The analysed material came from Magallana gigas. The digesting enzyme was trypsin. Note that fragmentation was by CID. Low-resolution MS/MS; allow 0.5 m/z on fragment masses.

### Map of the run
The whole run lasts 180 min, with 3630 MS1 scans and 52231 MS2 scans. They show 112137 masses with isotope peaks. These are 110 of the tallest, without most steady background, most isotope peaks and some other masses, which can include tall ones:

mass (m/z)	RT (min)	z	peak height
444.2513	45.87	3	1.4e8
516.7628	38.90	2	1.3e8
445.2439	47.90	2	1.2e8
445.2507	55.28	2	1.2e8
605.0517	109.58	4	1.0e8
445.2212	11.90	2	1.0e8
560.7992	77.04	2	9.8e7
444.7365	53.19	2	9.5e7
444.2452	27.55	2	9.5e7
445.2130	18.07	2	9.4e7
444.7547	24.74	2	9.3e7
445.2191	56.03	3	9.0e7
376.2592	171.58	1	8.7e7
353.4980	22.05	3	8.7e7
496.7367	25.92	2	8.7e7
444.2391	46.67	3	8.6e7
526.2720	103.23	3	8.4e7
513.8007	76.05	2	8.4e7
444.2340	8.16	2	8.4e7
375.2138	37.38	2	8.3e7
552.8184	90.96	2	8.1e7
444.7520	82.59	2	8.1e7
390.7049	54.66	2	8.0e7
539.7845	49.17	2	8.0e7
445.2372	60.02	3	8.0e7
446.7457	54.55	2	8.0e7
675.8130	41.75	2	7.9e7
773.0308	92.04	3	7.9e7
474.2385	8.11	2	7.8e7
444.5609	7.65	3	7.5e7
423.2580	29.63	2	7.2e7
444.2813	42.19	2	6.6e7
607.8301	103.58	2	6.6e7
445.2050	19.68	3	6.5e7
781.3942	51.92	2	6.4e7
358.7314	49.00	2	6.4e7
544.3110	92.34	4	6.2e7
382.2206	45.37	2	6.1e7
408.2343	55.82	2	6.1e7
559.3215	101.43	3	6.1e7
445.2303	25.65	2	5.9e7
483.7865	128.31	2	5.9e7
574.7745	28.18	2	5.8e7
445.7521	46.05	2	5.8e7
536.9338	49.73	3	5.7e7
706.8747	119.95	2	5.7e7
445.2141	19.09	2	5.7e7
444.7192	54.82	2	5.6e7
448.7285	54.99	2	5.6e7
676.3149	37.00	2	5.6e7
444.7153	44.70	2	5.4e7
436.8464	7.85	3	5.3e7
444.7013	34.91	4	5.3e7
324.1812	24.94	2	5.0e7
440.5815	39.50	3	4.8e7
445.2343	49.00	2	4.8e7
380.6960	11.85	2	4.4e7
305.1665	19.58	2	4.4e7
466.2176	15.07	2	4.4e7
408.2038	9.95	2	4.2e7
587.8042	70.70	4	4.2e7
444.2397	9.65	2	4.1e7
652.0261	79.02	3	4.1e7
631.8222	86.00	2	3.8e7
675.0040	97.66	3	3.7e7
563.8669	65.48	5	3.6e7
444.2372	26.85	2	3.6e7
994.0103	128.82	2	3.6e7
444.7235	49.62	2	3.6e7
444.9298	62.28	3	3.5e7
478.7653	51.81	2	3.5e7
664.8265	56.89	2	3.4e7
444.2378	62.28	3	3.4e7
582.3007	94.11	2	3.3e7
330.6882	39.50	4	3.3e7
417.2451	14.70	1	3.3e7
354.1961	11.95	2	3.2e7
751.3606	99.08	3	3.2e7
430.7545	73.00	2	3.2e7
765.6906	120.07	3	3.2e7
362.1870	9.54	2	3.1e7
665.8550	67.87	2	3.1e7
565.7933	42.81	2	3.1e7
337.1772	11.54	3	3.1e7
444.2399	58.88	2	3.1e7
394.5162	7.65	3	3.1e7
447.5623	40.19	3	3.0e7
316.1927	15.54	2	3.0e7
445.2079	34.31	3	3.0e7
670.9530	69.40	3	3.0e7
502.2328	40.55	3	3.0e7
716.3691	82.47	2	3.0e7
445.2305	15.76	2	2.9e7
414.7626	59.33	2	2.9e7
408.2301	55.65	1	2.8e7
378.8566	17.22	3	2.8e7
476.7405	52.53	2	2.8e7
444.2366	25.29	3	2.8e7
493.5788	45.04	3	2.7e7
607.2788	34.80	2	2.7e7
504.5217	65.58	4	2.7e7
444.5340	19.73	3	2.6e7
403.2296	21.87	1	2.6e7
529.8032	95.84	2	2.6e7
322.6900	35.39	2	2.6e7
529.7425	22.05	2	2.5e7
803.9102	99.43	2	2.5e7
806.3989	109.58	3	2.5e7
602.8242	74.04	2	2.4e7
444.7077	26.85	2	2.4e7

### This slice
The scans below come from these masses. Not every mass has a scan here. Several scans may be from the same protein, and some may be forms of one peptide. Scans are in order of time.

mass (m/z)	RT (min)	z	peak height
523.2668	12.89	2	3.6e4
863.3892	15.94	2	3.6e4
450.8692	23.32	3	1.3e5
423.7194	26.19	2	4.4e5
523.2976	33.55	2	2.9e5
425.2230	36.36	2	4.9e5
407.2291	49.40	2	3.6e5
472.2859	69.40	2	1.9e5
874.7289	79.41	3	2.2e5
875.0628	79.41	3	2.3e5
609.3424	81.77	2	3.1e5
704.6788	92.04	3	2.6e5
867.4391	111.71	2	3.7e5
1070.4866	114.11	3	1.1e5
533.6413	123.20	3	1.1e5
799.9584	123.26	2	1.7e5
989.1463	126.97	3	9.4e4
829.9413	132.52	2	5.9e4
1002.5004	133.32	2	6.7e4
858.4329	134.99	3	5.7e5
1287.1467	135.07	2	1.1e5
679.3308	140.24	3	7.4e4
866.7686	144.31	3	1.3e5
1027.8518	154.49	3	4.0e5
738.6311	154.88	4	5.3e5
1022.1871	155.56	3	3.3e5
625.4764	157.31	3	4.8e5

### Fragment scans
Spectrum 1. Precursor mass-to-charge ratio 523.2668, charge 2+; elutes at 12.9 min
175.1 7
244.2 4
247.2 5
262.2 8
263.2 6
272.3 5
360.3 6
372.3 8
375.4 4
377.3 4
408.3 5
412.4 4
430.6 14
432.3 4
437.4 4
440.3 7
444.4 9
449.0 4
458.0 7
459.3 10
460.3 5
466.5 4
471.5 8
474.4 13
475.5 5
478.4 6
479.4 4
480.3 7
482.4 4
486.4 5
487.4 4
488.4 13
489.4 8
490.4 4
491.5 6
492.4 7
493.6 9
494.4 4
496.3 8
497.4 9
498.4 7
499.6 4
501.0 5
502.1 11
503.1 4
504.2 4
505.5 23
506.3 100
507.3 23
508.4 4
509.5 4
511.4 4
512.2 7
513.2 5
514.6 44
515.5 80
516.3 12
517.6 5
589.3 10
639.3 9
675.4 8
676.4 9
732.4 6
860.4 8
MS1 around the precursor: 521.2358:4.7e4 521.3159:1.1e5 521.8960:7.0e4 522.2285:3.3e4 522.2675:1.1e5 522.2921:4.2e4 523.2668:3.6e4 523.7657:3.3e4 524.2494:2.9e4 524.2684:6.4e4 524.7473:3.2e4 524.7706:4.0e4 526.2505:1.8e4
Top hit: SVAEQTSAPR
Probability correct: 60%
Also possible: NEKELQER, 5%
Source protein: LIM domain only protein 7 (CGI_10027758, K1PVV1, Magallana gigas), if the peptide is right
Ions assigned (best match):
mz,ion
272.3,y2
515.5,b5
412.4,y4-18
497.4,b5-18
430.6,y8^2 or y4
514.6,prec-18^2
516.3,b5 13C

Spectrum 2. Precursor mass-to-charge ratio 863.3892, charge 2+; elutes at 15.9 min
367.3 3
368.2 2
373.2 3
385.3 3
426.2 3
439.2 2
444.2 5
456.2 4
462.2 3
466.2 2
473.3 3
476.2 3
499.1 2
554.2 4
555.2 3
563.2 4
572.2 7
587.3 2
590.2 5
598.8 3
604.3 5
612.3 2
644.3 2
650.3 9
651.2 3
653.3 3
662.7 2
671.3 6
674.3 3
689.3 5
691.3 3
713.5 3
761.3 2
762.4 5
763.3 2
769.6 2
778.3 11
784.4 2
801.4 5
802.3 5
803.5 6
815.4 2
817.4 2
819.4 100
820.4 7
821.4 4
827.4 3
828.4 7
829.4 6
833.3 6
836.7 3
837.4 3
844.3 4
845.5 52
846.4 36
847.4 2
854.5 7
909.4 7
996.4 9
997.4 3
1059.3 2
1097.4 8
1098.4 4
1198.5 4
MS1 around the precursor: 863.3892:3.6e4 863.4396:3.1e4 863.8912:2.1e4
Top hit: VAENNTTSMQSSGNTGK
Probability correct: 90%
Also possible: none
Source protein: Ataxin-2 (CGI_10018768, K1QE15, Magallana gigas)
Ions assigned:
mz,ion
476.2,y5
563.2,y6
650.3,y7
778.3,y8
909.4,y9
996.4,y10
1097.4,y11
1198.5,y12
817.4,b8
761.3,y8-17
612.3,b6-17
1059.3,b10-17
651.2,y7 13C
997.4,y10 13C
1098.4,y11 13C

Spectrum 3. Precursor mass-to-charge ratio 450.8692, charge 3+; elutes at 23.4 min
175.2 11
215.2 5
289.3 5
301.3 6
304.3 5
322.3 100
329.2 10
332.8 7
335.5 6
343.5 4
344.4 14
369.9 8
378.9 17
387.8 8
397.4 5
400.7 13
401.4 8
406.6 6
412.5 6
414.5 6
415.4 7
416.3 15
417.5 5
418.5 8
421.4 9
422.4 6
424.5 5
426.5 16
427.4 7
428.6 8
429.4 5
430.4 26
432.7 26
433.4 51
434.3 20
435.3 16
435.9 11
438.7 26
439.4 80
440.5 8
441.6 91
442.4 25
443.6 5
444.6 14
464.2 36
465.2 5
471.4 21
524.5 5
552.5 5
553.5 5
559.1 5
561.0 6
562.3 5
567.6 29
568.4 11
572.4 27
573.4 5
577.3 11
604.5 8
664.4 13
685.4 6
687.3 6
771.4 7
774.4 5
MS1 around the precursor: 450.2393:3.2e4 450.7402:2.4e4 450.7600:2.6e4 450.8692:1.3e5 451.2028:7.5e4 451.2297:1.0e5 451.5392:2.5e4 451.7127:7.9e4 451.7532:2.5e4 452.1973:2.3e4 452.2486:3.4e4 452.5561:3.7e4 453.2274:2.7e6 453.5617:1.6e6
Top hit: DDKEAQSIC[Carbamidomethyl]ER
Probability correct: 99%
Also possible: none
Source protein: AP complex subunit beta (A0A8W8MUL7, Magallana gigas)
Ions assigned:
mz,ion
175.2,y1
304.3,y2
464.2,y3
577.3,y4
664.4,y5
332.8,y5^2
432.7,y7^2
561.0,y9^2
687.3,b6
344.4,b6^2
774.4,b7
444.6,b8^2
524.5,b9^2
378.9,b7-18^2
465.2,y3 13C

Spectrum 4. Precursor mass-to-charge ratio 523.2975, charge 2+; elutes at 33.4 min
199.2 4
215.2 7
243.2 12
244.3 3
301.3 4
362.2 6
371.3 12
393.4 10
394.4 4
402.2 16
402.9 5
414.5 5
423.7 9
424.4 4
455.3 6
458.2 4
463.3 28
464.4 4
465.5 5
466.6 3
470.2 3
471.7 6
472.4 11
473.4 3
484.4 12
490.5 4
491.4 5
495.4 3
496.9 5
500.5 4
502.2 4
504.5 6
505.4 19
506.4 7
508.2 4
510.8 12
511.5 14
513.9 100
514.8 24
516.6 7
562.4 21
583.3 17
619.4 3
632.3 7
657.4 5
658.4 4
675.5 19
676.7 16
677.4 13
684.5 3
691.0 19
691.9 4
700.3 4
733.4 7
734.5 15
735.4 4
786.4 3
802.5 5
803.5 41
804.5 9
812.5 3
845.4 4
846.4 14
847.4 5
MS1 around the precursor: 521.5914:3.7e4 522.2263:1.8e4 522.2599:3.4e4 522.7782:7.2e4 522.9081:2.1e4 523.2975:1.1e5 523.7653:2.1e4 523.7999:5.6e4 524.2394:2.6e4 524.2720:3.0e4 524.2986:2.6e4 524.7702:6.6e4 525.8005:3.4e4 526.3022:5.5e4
Top hit: IEQLVTQSK
Probability correct: 99%
Also possible: none
Source protein: Transient receptor potential cation channel subfamily M member 3 (A0A8W8NHN9, Magallana gigas)
Ions assigned:
mz,ion
362.2,y3
463.3,y4
562.4,y5
675.5,y6
803.5,y7
243.2,b2
371.3,b3
484.4,b4
583.3,b5
684.5,b6
812.5,b7
657.4,y6-18
393.4,y7-18^2
215.2,a2
513.9,prec-18^2
464.4,y4 13C
804.5,y7 13C

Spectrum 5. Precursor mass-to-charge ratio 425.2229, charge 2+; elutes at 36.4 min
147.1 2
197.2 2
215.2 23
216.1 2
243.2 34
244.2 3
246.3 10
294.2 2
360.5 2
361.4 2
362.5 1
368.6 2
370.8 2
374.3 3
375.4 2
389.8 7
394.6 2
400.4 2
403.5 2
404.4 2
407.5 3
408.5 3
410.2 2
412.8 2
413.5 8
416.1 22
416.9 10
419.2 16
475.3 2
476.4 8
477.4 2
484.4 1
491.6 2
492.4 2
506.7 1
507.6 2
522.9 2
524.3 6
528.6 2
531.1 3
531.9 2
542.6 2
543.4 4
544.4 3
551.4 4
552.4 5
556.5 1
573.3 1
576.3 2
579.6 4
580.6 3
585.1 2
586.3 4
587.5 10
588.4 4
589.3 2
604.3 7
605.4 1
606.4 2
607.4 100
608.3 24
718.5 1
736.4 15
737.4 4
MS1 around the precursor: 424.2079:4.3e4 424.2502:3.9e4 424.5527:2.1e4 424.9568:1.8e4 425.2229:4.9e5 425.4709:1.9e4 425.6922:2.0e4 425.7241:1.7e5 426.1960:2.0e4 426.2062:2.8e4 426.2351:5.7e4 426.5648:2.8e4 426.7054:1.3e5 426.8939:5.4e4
Top hit: IEMTEVK
Probability correct: 99%
Also possible: none
Source protein: Actin-modulator (CGI_10002689, K1PE57, Magallana gigas)
Ions assigned:
mz,ion
246.3,y2
476.4,y4
607.4,y5
736.4,y6
243.2,b2
374.3,b3
475.3,b4
604.3,b5
586.3,b5-18
215.2,a2
576.3,a5
416.1,prec-18^2
477.4,y4 13C
605.4,b5 13C
608.3,y5 13C
737.4,y6 13C

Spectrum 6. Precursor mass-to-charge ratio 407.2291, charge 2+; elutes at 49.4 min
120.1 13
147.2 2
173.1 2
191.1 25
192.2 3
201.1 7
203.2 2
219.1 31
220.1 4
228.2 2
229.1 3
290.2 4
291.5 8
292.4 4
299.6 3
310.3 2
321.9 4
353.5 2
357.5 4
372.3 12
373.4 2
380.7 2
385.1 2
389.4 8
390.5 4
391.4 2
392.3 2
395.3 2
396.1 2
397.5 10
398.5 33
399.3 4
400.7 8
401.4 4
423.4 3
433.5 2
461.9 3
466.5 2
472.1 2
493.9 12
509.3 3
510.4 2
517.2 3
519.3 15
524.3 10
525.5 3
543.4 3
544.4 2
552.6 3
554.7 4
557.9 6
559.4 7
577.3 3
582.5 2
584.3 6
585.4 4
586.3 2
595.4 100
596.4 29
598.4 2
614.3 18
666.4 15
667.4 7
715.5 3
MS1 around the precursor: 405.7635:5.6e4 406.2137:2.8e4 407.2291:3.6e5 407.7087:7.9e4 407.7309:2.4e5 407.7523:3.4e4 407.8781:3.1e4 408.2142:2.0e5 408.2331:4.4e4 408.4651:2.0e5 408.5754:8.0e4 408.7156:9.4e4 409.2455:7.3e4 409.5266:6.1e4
Top hit: FAATLYK
Probability correct: 99%
Also possible: none
Source protein: Integrin alpha first immunoglubulin-like domain-containing protein (A0A8W8MEH1, Magallana gigas)
Ions assigned:
mz,ion
147.2,y1
310.3,y2
423.4,y3
524.3,y4
595.4,y5
666.4,y6
219.1,b2
290.2,b3
667.4,b6
577.3,y5-18
201.1,b2-18
191.1,a2
398.5,prec-18^2
525.5,y4 13C
596.4,y5 13C

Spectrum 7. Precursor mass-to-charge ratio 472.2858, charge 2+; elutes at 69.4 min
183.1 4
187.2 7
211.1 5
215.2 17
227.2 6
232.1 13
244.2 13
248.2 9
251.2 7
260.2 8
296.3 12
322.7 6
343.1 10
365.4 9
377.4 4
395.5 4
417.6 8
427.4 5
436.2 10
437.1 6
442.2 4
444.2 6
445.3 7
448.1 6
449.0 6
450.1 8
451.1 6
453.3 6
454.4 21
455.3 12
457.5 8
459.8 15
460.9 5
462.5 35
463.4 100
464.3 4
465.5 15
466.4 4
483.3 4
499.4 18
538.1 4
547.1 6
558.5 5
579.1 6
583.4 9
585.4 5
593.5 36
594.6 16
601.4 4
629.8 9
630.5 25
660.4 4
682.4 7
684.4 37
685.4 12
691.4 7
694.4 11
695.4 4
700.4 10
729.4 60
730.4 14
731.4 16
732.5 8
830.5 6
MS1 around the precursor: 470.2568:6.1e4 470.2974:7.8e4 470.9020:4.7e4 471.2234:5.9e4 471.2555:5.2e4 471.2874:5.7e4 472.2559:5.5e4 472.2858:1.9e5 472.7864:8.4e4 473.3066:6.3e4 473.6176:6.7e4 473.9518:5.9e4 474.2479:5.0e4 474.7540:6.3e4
Top hit: LTVMGVVPK
Probability correct: 99%
Also possible: none
Source protein: Transient receptor potential cation channel subfamily M member 3 (A0A8W8NHN9, Magallana gigas)
Ions assigned:
mz,ion
244.2,y2
343.1,y3
499.4,y5
630.5,y6
729.4,y7
365.4,y7^2
830.5,y8
215.2,b2
445.3,b4
601.4,b6
700.4,b7
227.2,y2-17
296.3,b3-18
583.4,b6-18
682.4,b7-18
187.2,a2
463.4,prec-18^2
730.4,y7 13C

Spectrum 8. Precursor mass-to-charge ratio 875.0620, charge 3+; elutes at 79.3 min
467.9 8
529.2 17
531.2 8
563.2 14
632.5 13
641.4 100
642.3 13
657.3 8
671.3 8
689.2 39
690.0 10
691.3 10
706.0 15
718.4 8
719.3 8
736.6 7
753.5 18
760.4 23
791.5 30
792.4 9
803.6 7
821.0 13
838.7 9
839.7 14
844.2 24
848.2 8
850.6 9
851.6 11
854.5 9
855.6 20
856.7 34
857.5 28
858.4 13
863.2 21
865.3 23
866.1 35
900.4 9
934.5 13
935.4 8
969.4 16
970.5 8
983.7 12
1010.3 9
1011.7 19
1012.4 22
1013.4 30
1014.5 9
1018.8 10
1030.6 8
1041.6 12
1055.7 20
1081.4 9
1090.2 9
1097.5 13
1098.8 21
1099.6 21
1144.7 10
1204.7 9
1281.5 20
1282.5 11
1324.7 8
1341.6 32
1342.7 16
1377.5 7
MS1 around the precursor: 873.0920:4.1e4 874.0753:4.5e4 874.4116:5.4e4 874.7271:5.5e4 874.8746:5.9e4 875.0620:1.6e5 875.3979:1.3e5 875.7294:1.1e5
Top hit: LAQLSSGPTGEGNEPSQDYQDLC[Carbamidomethyl]R via the M+1 peak
Probability correct: 85%
Also possible: none
Source protein: Receptor-type tyrosine-protein phosphatase N2 (CGI_10018007, K1QUM1, Magallana gigas)
Ions assigned:
mz,ion
563.2,y4
691.3,y5
969.4,y7
1097.5,y8
1281.5,y10
641.4,y10^2
706.0,y11^2
791.5,y13^2
983.7,y17^2
1055.7,y19^2
657.3,b7
1041.6,b11
1341.6,b14
671.3,b14^2
1030.6,b20^2
1144.7,b22^2
855.6,b9 or y14^2
970.5,y7 13C
1282.5,y10 13C
1342.7,b14 13C

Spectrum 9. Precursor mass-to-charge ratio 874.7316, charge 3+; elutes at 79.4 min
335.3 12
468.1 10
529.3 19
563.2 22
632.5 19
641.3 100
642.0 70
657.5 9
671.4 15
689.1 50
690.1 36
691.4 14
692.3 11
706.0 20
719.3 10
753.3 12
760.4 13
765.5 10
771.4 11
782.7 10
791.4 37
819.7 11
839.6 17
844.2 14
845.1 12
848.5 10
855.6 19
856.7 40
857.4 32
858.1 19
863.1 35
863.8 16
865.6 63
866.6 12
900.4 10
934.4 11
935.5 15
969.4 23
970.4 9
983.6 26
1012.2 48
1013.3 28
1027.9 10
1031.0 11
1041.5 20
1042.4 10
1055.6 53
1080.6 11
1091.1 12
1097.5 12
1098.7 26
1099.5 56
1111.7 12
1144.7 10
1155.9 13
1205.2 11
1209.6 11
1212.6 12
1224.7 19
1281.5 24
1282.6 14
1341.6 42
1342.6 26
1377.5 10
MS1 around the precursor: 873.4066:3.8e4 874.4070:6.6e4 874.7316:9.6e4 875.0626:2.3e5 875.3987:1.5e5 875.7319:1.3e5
Top hit: LAQLSSGPTGEGNEPSQDYQDLC[Carbamidomethyl]R
Probability correct: 99%
Also possible: none
Source protein: Receptor-type tyrosine-protein phosphatase N2 (CGI_10018007, K1QUM1, Magallana gigas)
Ions assigned:
mz,ion
563.2,y4
691.4,y5
969.4,y7
1097.5,y8
1281.5,y10
641.3,y10^2
706.0,y11^2
791.4,y13^2
983.6,y17^2
1012.2,y18^2
1055.6,y19^2
1041.5,b11
1212.6,b13
1341.6,b14
671.4,b14^2
1144.7,b22^2
1224.7,b23^2
970.4,y7 13C
1042.4,b11 13C
1282.6,y10 13C
1342.6,b14 13C

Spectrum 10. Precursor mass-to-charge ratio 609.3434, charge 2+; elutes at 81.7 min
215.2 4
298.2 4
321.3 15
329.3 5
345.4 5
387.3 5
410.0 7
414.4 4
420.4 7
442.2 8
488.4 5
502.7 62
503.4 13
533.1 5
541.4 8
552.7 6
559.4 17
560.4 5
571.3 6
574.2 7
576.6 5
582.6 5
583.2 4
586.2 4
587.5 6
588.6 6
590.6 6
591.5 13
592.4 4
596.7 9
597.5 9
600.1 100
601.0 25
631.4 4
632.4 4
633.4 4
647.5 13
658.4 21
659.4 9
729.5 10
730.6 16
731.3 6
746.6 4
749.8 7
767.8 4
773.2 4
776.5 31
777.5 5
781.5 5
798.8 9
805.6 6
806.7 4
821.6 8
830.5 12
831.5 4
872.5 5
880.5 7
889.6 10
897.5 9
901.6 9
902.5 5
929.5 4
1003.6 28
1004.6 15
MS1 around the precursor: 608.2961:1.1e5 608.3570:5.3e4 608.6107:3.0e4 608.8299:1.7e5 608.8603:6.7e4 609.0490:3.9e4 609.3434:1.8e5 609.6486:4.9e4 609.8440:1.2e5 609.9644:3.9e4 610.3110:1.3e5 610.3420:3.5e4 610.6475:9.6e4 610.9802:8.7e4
Top hit: LTNLENLVSSK
Probability correct: 90%
Also possible: none
Source protein: Transient receptor potential cation channel subfamily M member 3 (A0A8W8NHN9, Magallana gigas)
Ions assigned:
mz,ion
321.3,y3
420.4,y4
647.5,y6
776.5,y7
889.6,y8
1003.6,y9
502.7,y9^2
215.2,b2
329.3,b3
442.2,b4
571.3,b5
897.5,b8
872.5,y8-17
781.5,b7-17
880.5,b8-17
414.4,a4
600.1,prec-18^2
777.5,y7 13C
1004.6,y9 13C

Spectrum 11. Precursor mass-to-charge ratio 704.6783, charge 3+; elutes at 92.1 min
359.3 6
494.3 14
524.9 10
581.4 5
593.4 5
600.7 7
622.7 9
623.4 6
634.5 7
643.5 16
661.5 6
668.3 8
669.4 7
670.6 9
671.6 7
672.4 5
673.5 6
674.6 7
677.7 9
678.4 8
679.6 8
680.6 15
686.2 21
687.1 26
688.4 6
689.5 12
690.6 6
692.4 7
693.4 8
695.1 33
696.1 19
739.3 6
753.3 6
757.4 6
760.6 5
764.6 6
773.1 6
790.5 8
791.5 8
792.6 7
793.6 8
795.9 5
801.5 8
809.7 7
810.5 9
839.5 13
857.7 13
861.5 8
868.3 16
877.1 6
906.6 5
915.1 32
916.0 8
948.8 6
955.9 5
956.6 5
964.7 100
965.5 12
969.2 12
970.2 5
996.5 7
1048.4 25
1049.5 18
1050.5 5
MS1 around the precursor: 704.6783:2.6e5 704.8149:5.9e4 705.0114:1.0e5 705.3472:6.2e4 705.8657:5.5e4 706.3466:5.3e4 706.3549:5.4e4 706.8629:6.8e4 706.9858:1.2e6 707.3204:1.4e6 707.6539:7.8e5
Top hit: AIVDERPTSFQDC[Carbamidomethyl]VTFAR
Probability correct: 99%
Also possible: none
Source protein: E1 ubiquitin-activating enzyme (A0A8W8LQR4, Magallana gigas)
Ions assigned:
mz,ion
494.3,y4
593.4,y5
753.3,y6
868.3,y7
996.5,y8
857.7,y14^2
915.1,y15^2
964.7,y16^2
643.5,y16^3
622.7,b11^2
680.6,b12^2
969.2,b17^2 or b9

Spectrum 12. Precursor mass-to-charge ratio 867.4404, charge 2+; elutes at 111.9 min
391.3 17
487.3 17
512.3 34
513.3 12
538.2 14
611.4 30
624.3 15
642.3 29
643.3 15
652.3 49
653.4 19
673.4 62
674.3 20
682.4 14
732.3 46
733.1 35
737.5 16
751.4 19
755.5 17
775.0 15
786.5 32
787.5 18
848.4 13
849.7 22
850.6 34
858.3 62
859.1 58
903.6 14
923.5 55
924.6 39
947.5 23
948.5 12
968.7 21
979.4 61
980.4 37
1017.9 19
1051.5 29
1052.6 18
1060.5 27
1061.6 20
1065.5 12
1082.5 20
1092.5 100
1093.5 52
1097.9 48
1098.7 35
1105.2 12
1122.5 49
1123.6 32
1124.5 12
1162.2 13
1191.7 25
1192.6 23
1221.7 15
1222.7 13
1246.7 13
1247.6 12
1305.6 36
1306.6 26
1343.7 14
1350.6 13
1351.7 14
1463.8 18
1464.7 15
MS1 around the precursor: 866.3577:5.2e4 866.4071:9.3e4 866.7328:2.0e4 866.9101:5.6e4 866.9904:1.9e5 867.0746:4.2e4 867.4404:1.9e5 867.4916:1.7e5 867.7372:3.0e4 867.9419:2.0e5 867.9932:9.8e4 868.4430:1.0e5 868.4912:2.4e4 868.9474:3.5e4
Top hit: IDTVNVLNNVNFDEK
Probability correct: 99%
Also possible: none
Source protein: Integrin alpha first immunoglubulin-like domain-containing protein (A0A8W8MEH1, Magallana gigas)
Ions assigned:
mz,ion
391.3,y3
538.2,y4
652.3,y5
751.4,y6
979.4,y8
1092.5,y9
1191.7,y10
1305.6,y11
642.3,b6
755.5,b7
1082.5,b10
1343.7,b12
848.4,y7-17
624.3,b6-18
737.5,b7-18
1065.5,b10-17
858.3,prec-18^2
643.3,b6 13C
653.4,y5 13C
980.4,y8 13C
1093.5,y9 13C
1192.6,y10 13C
1306.6,y11 13C

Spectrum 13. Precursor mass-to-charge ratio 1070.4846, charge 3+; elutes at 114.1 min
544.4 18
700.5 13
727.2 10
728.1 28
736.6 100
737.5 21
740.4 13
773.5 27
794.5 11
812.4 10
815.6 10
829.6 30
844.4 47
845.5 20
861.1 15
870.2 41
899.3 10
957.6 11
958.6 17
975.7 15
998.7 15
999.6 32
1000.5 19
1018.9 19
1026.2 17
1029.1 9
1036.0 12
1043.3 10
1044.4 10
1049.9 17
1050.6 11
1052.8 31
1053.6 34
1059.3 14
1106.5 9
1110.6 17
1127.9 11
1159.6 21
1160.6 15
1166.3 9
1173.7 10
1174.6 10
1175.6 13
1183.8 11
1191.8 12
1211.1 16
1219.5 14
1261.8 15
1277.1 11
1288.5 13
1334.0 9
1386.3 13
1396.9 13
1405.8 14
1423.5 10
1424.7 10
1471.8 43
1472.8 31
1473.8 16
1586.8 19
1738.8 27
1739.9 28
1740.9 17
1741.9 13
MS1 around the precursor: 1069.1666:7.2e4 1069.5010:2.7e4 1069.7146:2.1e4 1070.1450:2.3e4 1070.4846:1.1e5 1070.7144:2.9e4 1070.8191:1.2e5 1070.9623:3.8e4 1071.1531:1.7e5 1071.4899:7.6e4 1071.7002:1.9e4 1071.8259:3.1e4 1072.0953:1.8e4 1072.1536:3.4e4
Top hit: LDREWEGLC[Carbamidomethyl]TYEADPSNTDIANDAANIR
Probability correct: 90%
Also possible: none
Source protein: Receptor-type tyrosine-protein phosphatase N2 (CGI_10018007, K1QUM1, Magallana gigas)
Ions assigned:
mz,ion
544.4,y5
773.5,y7
844.4,y8
957.6,y9
1173.7,y11
1471.8,y14
736.6,y14^2
1586.8,y15
975.7,y18^2
1026.2,y19^2
700.5,b5
999.6,b8
1159.6,b9
1738.8,b14
870.2,b14^2
1018.9,b17^2
1183.8,b20^2
1405.8,b11-18
861.1,b14-18^2
812.4,b6-17 or b13^2
829.6,b6 or y16^2
845.5,y8 13C
1000.5,b8 13C
1160.6,b9 13C
1472.8,y14 13C
1739.9,b14 13C

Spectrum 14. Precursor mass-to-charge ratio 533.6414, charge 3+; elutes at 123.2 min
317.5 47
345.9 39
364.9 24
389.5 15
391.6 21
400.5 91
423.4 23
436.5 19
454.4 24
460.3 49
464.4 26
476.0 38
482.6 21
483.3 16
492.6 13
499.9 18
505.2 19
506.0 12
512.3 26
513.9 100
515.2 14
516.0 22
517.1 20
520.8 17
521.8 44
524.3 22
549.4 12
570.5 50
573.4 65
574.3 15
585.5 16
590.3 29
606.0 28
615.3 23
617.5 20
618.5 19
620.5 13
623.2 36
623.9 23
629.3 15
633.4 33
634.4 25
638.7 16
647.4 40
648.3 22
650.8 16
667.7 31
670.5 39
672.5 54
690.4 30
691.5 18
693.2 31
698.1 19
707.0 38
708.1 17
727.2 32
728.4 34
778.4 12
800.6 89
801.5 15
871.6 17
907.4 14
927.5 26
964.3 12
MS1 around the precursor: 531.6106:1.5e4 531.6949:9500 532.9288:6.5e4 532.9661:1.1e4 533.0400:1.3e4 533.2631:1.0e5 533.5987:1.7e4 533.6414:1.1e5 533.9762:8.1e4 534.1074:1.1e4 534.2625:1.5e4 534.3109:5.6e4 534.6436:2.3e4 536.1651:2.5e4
Top hit: LTSQANIAQVLAELK
Probability correct: 99%
Also possible: none
Source protein: AP complex subunit beta (A0A8W8MUL7, Magallana gigas)
Ions assigned:
mz,ion
460.3,y4
573.4,y5
672.5,y6
800.6,y7
871.6,y8
436.5,y8^2
585.5,y11^2
693.2,y13^2
615.3,b6
728.4,b7
364.9,b7^2
400.5,b8^2
927.5,b9
464.4,b9^2
513.9,b10^2
570.5,b11^2
606.0,b12^2
670.5,b13^2
727.2,b14^2
574.3,y5 13C
801.5,y7 13C

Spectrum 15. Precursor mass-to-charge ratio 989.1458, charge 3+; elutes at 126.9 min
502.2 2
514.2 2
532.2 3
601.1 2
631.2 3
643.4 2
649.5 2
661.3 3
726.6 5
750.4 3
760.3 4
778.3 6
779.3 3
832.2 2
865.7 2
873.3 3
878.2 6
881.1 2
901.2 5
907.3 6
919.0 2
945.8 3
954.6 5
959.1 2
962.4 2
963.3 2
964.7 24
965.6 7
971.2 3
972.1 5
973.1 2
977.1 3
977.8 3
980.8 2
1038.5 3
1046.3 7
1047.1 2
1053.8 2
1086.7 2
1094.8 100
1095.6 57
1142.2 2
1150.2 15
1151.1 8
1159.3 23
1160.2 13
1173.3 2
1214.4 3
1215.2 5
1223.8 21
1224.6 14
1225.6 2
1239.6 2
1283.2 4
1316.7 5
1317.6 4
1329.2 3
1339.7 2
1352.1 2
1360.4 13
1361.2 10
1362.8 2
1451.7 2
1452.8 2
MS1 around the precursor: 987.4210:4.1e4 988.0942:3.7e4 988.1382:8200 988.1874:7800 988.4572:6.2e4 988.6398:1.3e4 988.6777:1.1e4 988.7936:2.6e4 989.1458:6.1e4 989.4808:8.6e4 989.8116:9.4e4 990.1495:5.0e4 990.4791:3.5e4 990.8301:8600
Top hit: FVSWEEPYPTYDPVLYTKPVDEYK
Probability correct: 99%
Also possible: none
Source protein: Transient receptor potential cation channel subfamily M member 3 (A0A8W8NHN9, Magallana gigas)
Ions assigned:
mz,ion
750.4,y6
1451.7,y12
726.6,y12^2
865.7,y14^2
964.7,y16^2
1046.3,y17^2
1094.8,y18^2
1159.3,y19^2
1223.8,y20^2
1316.7,y21^2
1360.4,y22^2
778.3,b6
1038.5,b8
1150.2,y19-18^2
760.3,b6-18
779.3,b6 13C
1452.8,y12 13C

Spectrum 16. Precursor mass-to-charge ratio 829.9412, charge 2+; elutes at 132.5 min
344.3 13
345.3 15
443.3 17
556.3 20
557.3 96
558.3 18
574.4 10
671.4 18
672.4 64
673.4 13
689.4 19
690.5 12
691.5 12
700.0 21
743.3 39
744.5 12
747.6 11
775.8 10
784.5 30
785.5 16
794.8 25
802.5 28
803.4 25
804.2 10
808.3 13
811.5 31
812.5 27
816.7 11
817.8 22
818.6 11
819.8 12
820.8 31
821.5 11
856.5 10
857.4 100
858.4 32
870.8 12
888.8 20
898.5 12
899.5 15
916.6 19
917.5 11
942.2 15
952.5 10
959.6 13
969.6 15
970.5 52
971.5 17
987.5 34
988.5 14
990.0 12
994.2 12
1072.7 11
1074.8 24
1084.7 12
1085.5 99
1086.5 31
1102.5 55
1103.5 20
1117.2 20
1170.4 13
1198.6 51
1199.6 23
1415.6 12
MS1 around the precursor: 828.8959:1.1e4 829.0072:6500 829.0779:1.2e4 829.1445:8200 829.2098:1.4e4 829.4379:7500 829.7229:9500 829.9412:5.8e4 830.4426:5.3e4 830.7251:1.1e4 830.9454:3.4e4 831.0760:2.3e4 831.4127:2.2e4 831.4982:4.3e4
Top hit: FLTVLDINADPDGLR
Probability correct: 99%
Also possible: none
Source protein: Transient receptor potential cation channel subfamily M member 3 (A0A8W8NHN9, Magallana gigas)
Ions assigned:
mz,ion
345.3,y3
557.3,y5
672.4,y6
743.3,y7
857.4,y8
970.5,y9
1085.5,y10
1198.6,y11
700.0,y13^2
574.4,b5
689.4,b6
802.5,b7
916.6,b8
987.5,b9
1102.5,b10
952.5,y9-18
344.3,b3-18
443.3,b4-18
556.3,b5-18
671.4,b6-18
784.5,b7-18
898.5,b8-18
899.5,b8-17
969.6,b9-18
959.6,a9
820.8,prec-18^2
558.3,y5 13C
673.4,y6 13C
744.5,y7 13C
785.5,b7-18 13C
858.4,y8 13C
917.5,b8 13C
971.5,y9 13C
988.5,b9 13C
1086.5,y10 13C
1103.5,b10 13C

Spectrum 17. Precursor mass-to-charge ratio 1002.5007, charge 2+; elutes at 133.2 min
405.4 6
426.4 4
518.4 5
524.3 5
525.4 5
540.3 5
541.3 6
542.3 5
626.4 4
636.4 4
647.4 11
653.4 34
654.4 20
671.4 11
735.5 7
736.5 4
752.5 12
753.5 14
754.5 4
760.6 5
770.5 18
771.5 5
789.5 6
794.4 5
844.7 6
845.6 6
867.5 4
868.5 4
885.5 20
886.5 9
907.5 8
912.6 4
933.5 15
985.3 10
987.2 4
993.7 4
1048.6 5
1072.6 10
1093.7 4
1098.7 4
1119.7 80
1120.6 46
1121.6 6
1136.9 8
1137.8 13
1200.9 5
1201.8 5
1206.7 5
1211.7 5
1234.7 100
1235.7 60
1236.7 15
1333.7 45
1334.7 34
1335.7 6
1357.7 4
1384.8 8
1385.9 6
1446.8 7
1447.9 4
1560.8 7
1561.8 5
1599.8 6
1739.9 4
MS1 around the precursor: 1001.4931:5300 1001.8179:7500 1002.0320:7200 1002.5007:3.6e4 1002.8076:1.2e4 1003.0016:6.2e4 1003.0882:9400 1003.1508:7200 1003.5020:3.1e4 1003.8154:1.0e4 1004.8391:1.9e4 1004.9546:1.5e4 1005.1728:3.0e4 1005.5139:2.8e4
Top hit: ESVQNLVDPDFIEITER
Probability correct: 99%
Also possible: none
Source protein: Transient receptor potential cation channel subfamily M member 3 (A0A8W8NHN9, Magallana gigas)
Ions assigned:
mz,ion
405.4,y3
518.4,y4
647.4,y5
760.6,y6
907.5,y7
1119.7,y9
1234.7,y10
1333.7,y11
1446.8,y12
1560.8,y13
671.4,b6
770.5,b7
885.5,b8
1357.7,b12
1599.8,b14
540.3,b5-18
541.3,b5-17
653.4,b6-18
752.5,b7-18
753.5,b7-17
867.5,b8-18
993.7,prec-18^2
754.5,b7-17 13C
771.5,b7 13C
886.5,b8 13C
1120.6,y9 13C
1235.7,y10 13C
1334.7,y11 13C
1447.9,y12 13C
1561.8,y13 13C

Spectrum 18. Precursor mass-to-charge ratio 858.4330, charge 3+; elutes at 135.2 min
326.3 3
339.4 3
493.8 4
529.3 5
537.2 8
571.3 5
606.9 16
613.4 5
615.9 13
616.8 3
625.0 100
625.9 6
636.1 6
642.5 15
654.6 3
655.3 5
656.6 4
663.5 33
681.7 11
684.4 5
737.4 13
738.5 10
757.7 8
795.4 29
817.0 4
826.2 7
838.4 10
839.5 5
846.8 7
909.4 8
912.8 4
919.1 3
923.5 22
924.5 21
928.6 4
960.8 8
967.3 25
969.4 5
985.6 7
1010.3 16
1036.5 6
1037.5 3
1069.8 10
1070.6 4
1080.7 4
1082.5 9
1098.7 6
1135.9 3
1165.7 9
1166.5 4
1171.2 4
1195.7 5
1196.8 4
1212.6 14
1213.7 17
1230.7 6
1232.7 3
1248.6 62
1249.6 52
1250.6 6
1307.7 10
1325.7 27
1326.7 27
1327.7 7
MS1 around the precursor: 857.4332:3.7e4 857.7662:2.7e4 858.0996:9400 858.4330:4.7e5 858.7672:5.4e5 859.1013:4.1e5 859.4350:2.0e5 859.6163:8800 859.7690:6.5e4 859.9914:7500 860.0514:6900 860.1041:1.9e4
Top hit: ATAPSTIDVELNIPDLGETVTDSSK
Probability correct: 99%
Also possible: none
Source protein: Vacuolar protein sorting-associated protein 13C (CGI_10026852, K1QCU7, Magallana gigas)
Ions assigned:
mz,ion
537.2,y5
737.4,y7
923.5,y9
1036.5,y10
1248.6,y12
625.0,y12^2
681.7,y13^2
795.4,y15^2
1165.7,y22^2
529.3,b6
642.5,b7
985.6,b10
1212.6,b12
606.9,b12^2
1325.7,b13
663.5,b13^2
919.1,b18^2
1069.8,b21^2
615.9,y12-18^2
838.4,b9-18
1080.7,b11-18
1307.7,b13-18
817.0,b16-18^2
839.5,b9-18 13C
1037.5,y10 13C
1249.6,y12 13C
1326.7,b13 13C

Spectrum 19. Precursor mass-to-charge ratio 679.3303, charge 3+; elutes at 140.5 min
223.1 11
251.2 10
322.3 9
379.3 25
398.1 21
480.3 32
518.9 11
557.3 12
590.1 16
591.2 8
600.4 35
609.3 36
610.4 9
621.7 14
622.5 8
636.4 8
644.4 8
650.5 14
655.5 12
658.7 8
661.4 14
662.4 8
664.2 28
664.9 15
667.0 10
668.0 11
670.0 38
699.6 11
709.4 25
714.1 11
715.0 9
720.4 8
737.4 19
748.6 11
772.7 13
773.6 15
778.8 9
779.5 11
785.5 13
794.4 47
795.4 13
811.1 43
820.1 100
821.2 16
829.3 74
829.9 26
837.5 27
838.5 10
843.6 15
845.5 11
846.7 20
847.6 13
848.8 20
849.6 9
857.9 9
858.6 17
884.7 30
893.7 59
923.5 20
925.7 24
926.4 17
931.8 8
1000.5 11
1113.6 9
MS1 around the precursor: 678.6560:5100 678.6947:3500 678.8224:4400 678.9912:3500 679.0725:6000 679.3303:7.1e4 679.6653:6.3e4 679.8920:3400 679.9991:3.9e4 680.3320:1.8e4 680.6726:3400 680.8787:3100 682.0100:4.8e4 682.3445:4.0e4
Top hit: SYFPTLQYLEGGAETGFR
Probability correct: 99%
Also possible: none
Source protein: Actin-modulator (CGI_10002689, K1PE57, Magallana gigas)
Ions assigned:
mz,ion
322.3,y2
379.3,y3
480.3,y4
609.3,y5
737.4,y7
794.4,y8
923.5,y9
518.9,y10^2
600.4,y11^2
820.1,y15^2
893.7,y16^2
251.2,b2
398.1,b3
709.4,b6
837.5,b7
1000.5,b8
1113.6,b9
557.3,b9^2
650.5,b11^2
829.3,b15^2
857.9,b16^2
931.8,b17^2
720.4,y7-17
811.1,y15-18^2
670.0,b12-18^2
223.1,a2
610.4,y5 13C
795.4,y8 13C
838.5,b7 13C

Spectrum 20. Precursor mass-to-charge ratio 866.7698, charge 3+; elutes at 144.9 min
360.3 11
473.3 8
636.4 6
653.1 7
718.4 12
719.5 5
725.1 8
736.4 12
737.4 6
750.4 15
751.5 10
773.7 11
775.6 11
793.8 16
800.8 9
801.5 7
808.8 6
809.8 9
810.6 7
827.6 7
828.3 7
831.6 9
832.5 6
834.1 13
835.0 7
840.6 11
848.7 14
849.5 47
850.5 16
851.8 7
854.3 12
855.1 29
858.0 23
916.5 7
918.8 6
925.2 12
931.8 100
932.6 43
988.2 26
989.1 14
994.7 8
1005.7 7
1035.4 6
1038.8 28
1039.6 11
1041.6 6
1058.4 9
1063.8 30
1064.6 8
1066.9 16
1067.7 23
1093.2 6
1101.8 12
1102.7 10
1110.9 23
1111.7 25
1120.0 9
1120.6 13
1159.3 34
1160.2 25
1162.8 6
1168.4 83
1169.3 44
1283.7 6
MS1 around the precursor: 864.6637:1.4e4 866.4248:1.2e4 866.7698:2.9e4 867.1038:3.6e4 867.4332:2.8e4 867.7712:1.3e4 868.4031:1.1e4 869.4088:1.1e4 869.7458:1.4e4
Top hit: SGEITTSSLSDEQITSLVNYIGQR
Probability correct: 90%
Also possible: none
Source protein: Receptor-type tyrosine-protein phosphatase N2 (CGI_10018007, K1QUM1, Magallana gigas)
Ions assigned:
mz,ion
360.3,y3
473.3,y4
636.4,y5
750.4,y6
849.5,y7
918.8,y16^2
1005.7,y18^2
725.1,b14^2
775.6,b15^2
925.2,b18^2
1063.8,b20^2
1120.0,b21^2
751.5,y6 13C
850.5,y7 13C

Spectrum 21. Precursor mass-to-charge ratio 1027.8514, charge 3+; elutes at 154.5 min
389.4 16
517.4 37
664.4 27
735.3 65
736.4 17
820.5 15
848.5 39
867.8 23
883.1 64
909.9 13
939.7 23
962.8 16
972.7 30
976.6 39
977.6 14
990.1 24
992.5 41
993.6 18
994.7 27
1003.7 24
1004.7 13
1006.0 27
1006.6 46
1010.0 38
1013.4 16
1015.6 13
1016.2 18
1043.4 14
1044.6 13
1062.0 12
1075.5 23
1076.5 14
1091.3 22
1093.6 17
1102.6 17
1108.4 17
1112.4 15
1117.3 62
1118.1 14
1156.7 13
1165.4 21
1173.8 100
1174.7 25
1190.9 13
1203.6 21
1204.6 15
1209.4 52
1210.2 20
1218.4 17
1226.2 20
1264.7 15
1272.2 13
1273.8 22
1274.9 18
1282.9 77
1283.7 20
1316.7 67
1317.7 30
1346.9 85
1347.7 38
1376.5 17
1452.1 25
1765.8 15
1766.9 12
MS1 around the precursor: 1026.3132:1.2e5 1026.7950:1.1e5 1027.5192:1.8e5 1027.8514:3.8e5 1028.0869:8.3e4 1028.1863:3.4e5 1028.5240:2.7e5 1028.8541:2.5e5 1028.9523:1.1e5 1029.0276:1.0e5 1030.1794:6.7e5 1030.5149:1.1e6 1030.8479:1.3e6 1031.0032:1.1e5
Top hit: DVNQHILGVVQLPLTC[Carbamidomethyl]AENMIAM[Oxidation]KPLC[Carbamidomethyl] via the M+1 peak
Probability correct: 99%
Also possible: none
Source protein: Inner membrane component domain-containing protein (CGI_10001850, K1PLP8, Magallana gigas)
Ions assigned:
mz,ion
389.4,y3
517.4,y4
664.4,y5
735.3,y6
848.5,y7
1093.6,y9
883.1,y15^2
939.7,y16^2
1003.7,y17^2
1102.6,y19^2
820.5,b7
976.6,b9
1203.6,b11
1316.7,b12
1117.3,b20^2
1173.8,b21^2
1209.4,b22^2
1282.9,b23^2
1346.9,b24^2
1452.1,b26^2
1108.4,b20-18^2
1273.8,b23-18^2
994.7,b18^2 or y17-18^2
1075.5,y9-18 or b10
736.4,y6 13C
977.6,b9 13C
1317.7,b12 13C

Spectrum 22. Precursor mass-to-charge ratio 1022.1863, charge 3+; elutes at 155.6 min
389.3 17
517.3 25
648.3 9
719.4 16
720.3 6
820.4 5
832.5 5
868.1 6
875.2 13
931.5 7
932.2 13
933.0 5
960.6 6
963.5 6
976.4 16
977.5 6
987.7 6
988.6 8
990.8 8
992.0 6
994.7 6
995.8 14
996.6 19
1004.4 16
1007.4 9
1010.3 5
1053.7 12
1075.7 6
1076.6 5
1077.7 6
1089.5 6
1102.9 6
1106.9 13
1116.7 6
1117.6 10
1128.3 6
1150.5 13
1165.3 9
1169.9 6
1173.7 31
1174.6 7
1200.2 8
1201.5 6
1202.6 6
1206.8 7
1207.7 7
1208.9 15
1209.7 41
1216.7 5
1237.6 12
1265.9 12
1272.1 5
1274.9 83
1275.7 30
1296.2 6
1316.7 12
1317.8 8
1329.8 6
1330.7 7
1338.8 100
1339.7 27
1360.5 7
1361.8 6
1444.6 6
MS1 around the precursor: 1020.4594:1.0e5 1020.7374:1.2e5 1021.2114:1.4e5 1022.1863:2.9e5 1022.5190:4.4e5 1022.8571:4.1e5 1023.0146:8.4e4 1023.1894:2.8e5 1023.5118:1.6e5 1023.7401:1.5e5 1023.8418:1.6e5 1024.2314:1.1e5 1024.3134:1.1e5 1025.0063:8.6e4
Top hit: DVNQHILGVVQLPLTC[Carbamidomethyl]AENMIAMKPLC[Carbamidomethyl]
Probability correct: 99%
Also possible: none
Source protein: Inner membrane component domain-containing protein (CGI_10001850, K1PLP8, Magallana gigas)
Ions assigned:
mz,ion
389.3,y3
517.3,y4
648.3,y5
719.4,y6
832.5,y7
963.5,y8
875.2,y15^2
931.5,y16^2
995.8,y17^2
820.4,b7
976.4,b9
1075.7,b10
1316.7,b12
994.7,b18^2
1173.7,b21^2
1208.9,b22^2
1274.9,b23^2
1338.8,b24^2
1200.2,b22-18^2
1265.9,b23-18^2
1329.8,b24-18^2
720.3,y6 13C
977.5,b9 13C
1076.6,b10 13C
1317.8,b12 13C

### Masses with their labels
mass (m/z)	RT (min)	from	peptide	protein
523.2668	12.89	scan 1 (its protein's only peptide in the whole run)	SVAEQTSAPR (uncertain)	LIM domain only protein 7 (K1PVV1), if the peptide is right (rests on one peptide)
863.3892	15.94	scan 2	VAENNTTSMQSSGNTGK	Ataxin-2 (K1QE15)
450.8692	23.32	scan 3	DDKEAQSIC[Carbamidomethyl]ER	AP complex subunit beta (A0A8W8MUL7)
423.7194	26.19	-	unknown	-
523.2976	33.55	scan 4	IEQLVTQSK	Transient receptor potential cation channel subfamily M member 3 (A0A8W8NHN9)
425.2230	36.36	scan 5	IEMTEVK	Actin-modulator (K1PE57)
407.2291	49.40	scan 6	FAATLYK	Integrin alpha first immunoglubulin-like domain-containing protein (A0A8W8MEH1)
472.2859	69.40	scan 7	LTVMGVVPK	Transient receptor potential cation channel subfamily M member 3 (A0A8W8NHN9)
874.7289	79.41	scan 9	LAQLSSGPTGEGNEPSQDYQDLC[Carbamidomethyl]R	Receptor-type tyrosine-protein phosphatase N2 (K1QUM1)
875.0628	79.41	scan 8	LAQLSSGPTGEGNEPSQDYQDLC[Carbamidomethyl]R via the M+1 peak	Receptor-type tyrosine-protein phosphatase N2 (K1QUM1)
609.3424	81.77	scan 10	LTNLENLVSSK	Transient receptor potential cation channel subfamily M member 3 (A0A8W8NHN9)
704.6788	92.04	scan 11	AIVDERPTSFQDC[Carbamidomethyl]VTFAR	E1 ubiquitin-activating enzyme (A0A8W8LQR4)
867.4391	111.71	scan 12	IDTVNVLNNVNFDEK	Integrin alpha first immunoglubulin-like domain-containing protein (A0A8W8MEH1)
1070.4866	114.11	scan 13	LDREWEGLC[Carbamidomethyl]TYEADPSNTDIANDAANIR	Receptor-type tyrosine-protein phosphatase N2 (K1QUM1)
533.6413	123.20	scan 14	LTSQANIAQVLAELK	AP complex subunit beta (A0A8W8MUL7)
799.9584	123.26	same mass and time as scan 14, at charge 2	LTSQANIAQVLAELK	AP complex subunit beta (A0A8W8MUL7)
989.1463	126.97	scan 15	FVSWEEPYPTYDPVLYTKPVDEYK	Transient receptor potential cation channel subfamily M member 3 (A0A8W8NHN9)
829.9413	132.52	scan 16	FLTVLDINADPDGLR	Transient receptor potential cation channel subfamily M member 3 (A0A8W8NHN9)
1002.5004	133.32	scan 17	ESVQNLVDPDFIEITER	Transient receptor potential cation channel subfamily M member 3 (A0A8W8NHN9)
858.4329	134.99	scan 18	ATAPSTIDVELNIPDLGETVTDSSK	Vacuolar protein sorting-associated protein 13C (K1QCU7)
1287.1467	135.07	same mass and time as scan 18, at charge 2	ATAPSTIDVELNIPDLGETVTDSSK	Vacuolar protein sorting-associated protein 13C (K1QCU7)
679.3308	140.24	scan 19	SYFPTLQYLEGGAETGFR	Actin-modulator (K1PE57)
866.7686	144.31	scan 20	SGEITTSSLSDEQITSLVNYIGQR	Receptor-type tyrosine-protein phosphatase N2 (K1QUM1)
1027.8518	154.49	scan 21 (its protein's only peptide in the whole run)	DVNQHILGVVQLPLTC[Carbamidomethyl]AENMIAM[Oxidation]KPLC[Carbamidomethyl] via the M+1 peak	Inner membrane component domain-containing protein (K1PLP8) (rests on one peptide)
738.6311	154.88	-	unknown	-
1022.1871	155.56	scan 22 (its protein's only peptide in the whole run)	DVNQHILGVVQLPLTC[Carbamidomethyl]AENMIAMKPLC[Carbamidomethyl]	Inner membrane component domain-containing protein (K1PLP8) (rests on one peptide)
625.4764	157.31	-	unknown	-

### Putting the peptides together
- Scans 3 and 14: 2 peptides of AP complex subunit beta (A0A8W8MUL7, Magallana gigas). These scans cover residues 259-269 and 371-385 of its 956 residues.
- Scans 4, 7, 10, 15, 16 and 17: 6 peptides of Transient receptor potential cation channel subfamily M member 3 (A0A8W8NHN9, Magallana gigas). These scans cover residues 214-222, 423-437, 589-599, 1237-1245 and 1319-1359 of its 1623 residues.
- Scans 5 and 19: 2 peptides of Actin-modulator (CGI_10002689, K1PE57, Magallana gigas). These scans cover residues 140-157 and 282-288 of its 330 residues.
- Scans 6 and 12: 2 peptides of Integrin alpha first immunoglubulin-like domain-containing protein (A0A8W8MEH1, Magallana gigas). These scans cover residues 103-109 and 788-802 of its 979 residues.
- Scans 8, 9, 13 and 20: 3 peptides of Receptor-type tyrosine-protein phosphatase N2 (CGI_10018007, K1QUM1, Magallana gigas). These scans cover residues 336-359, 645-668 and 739-766 of its 1009 residues.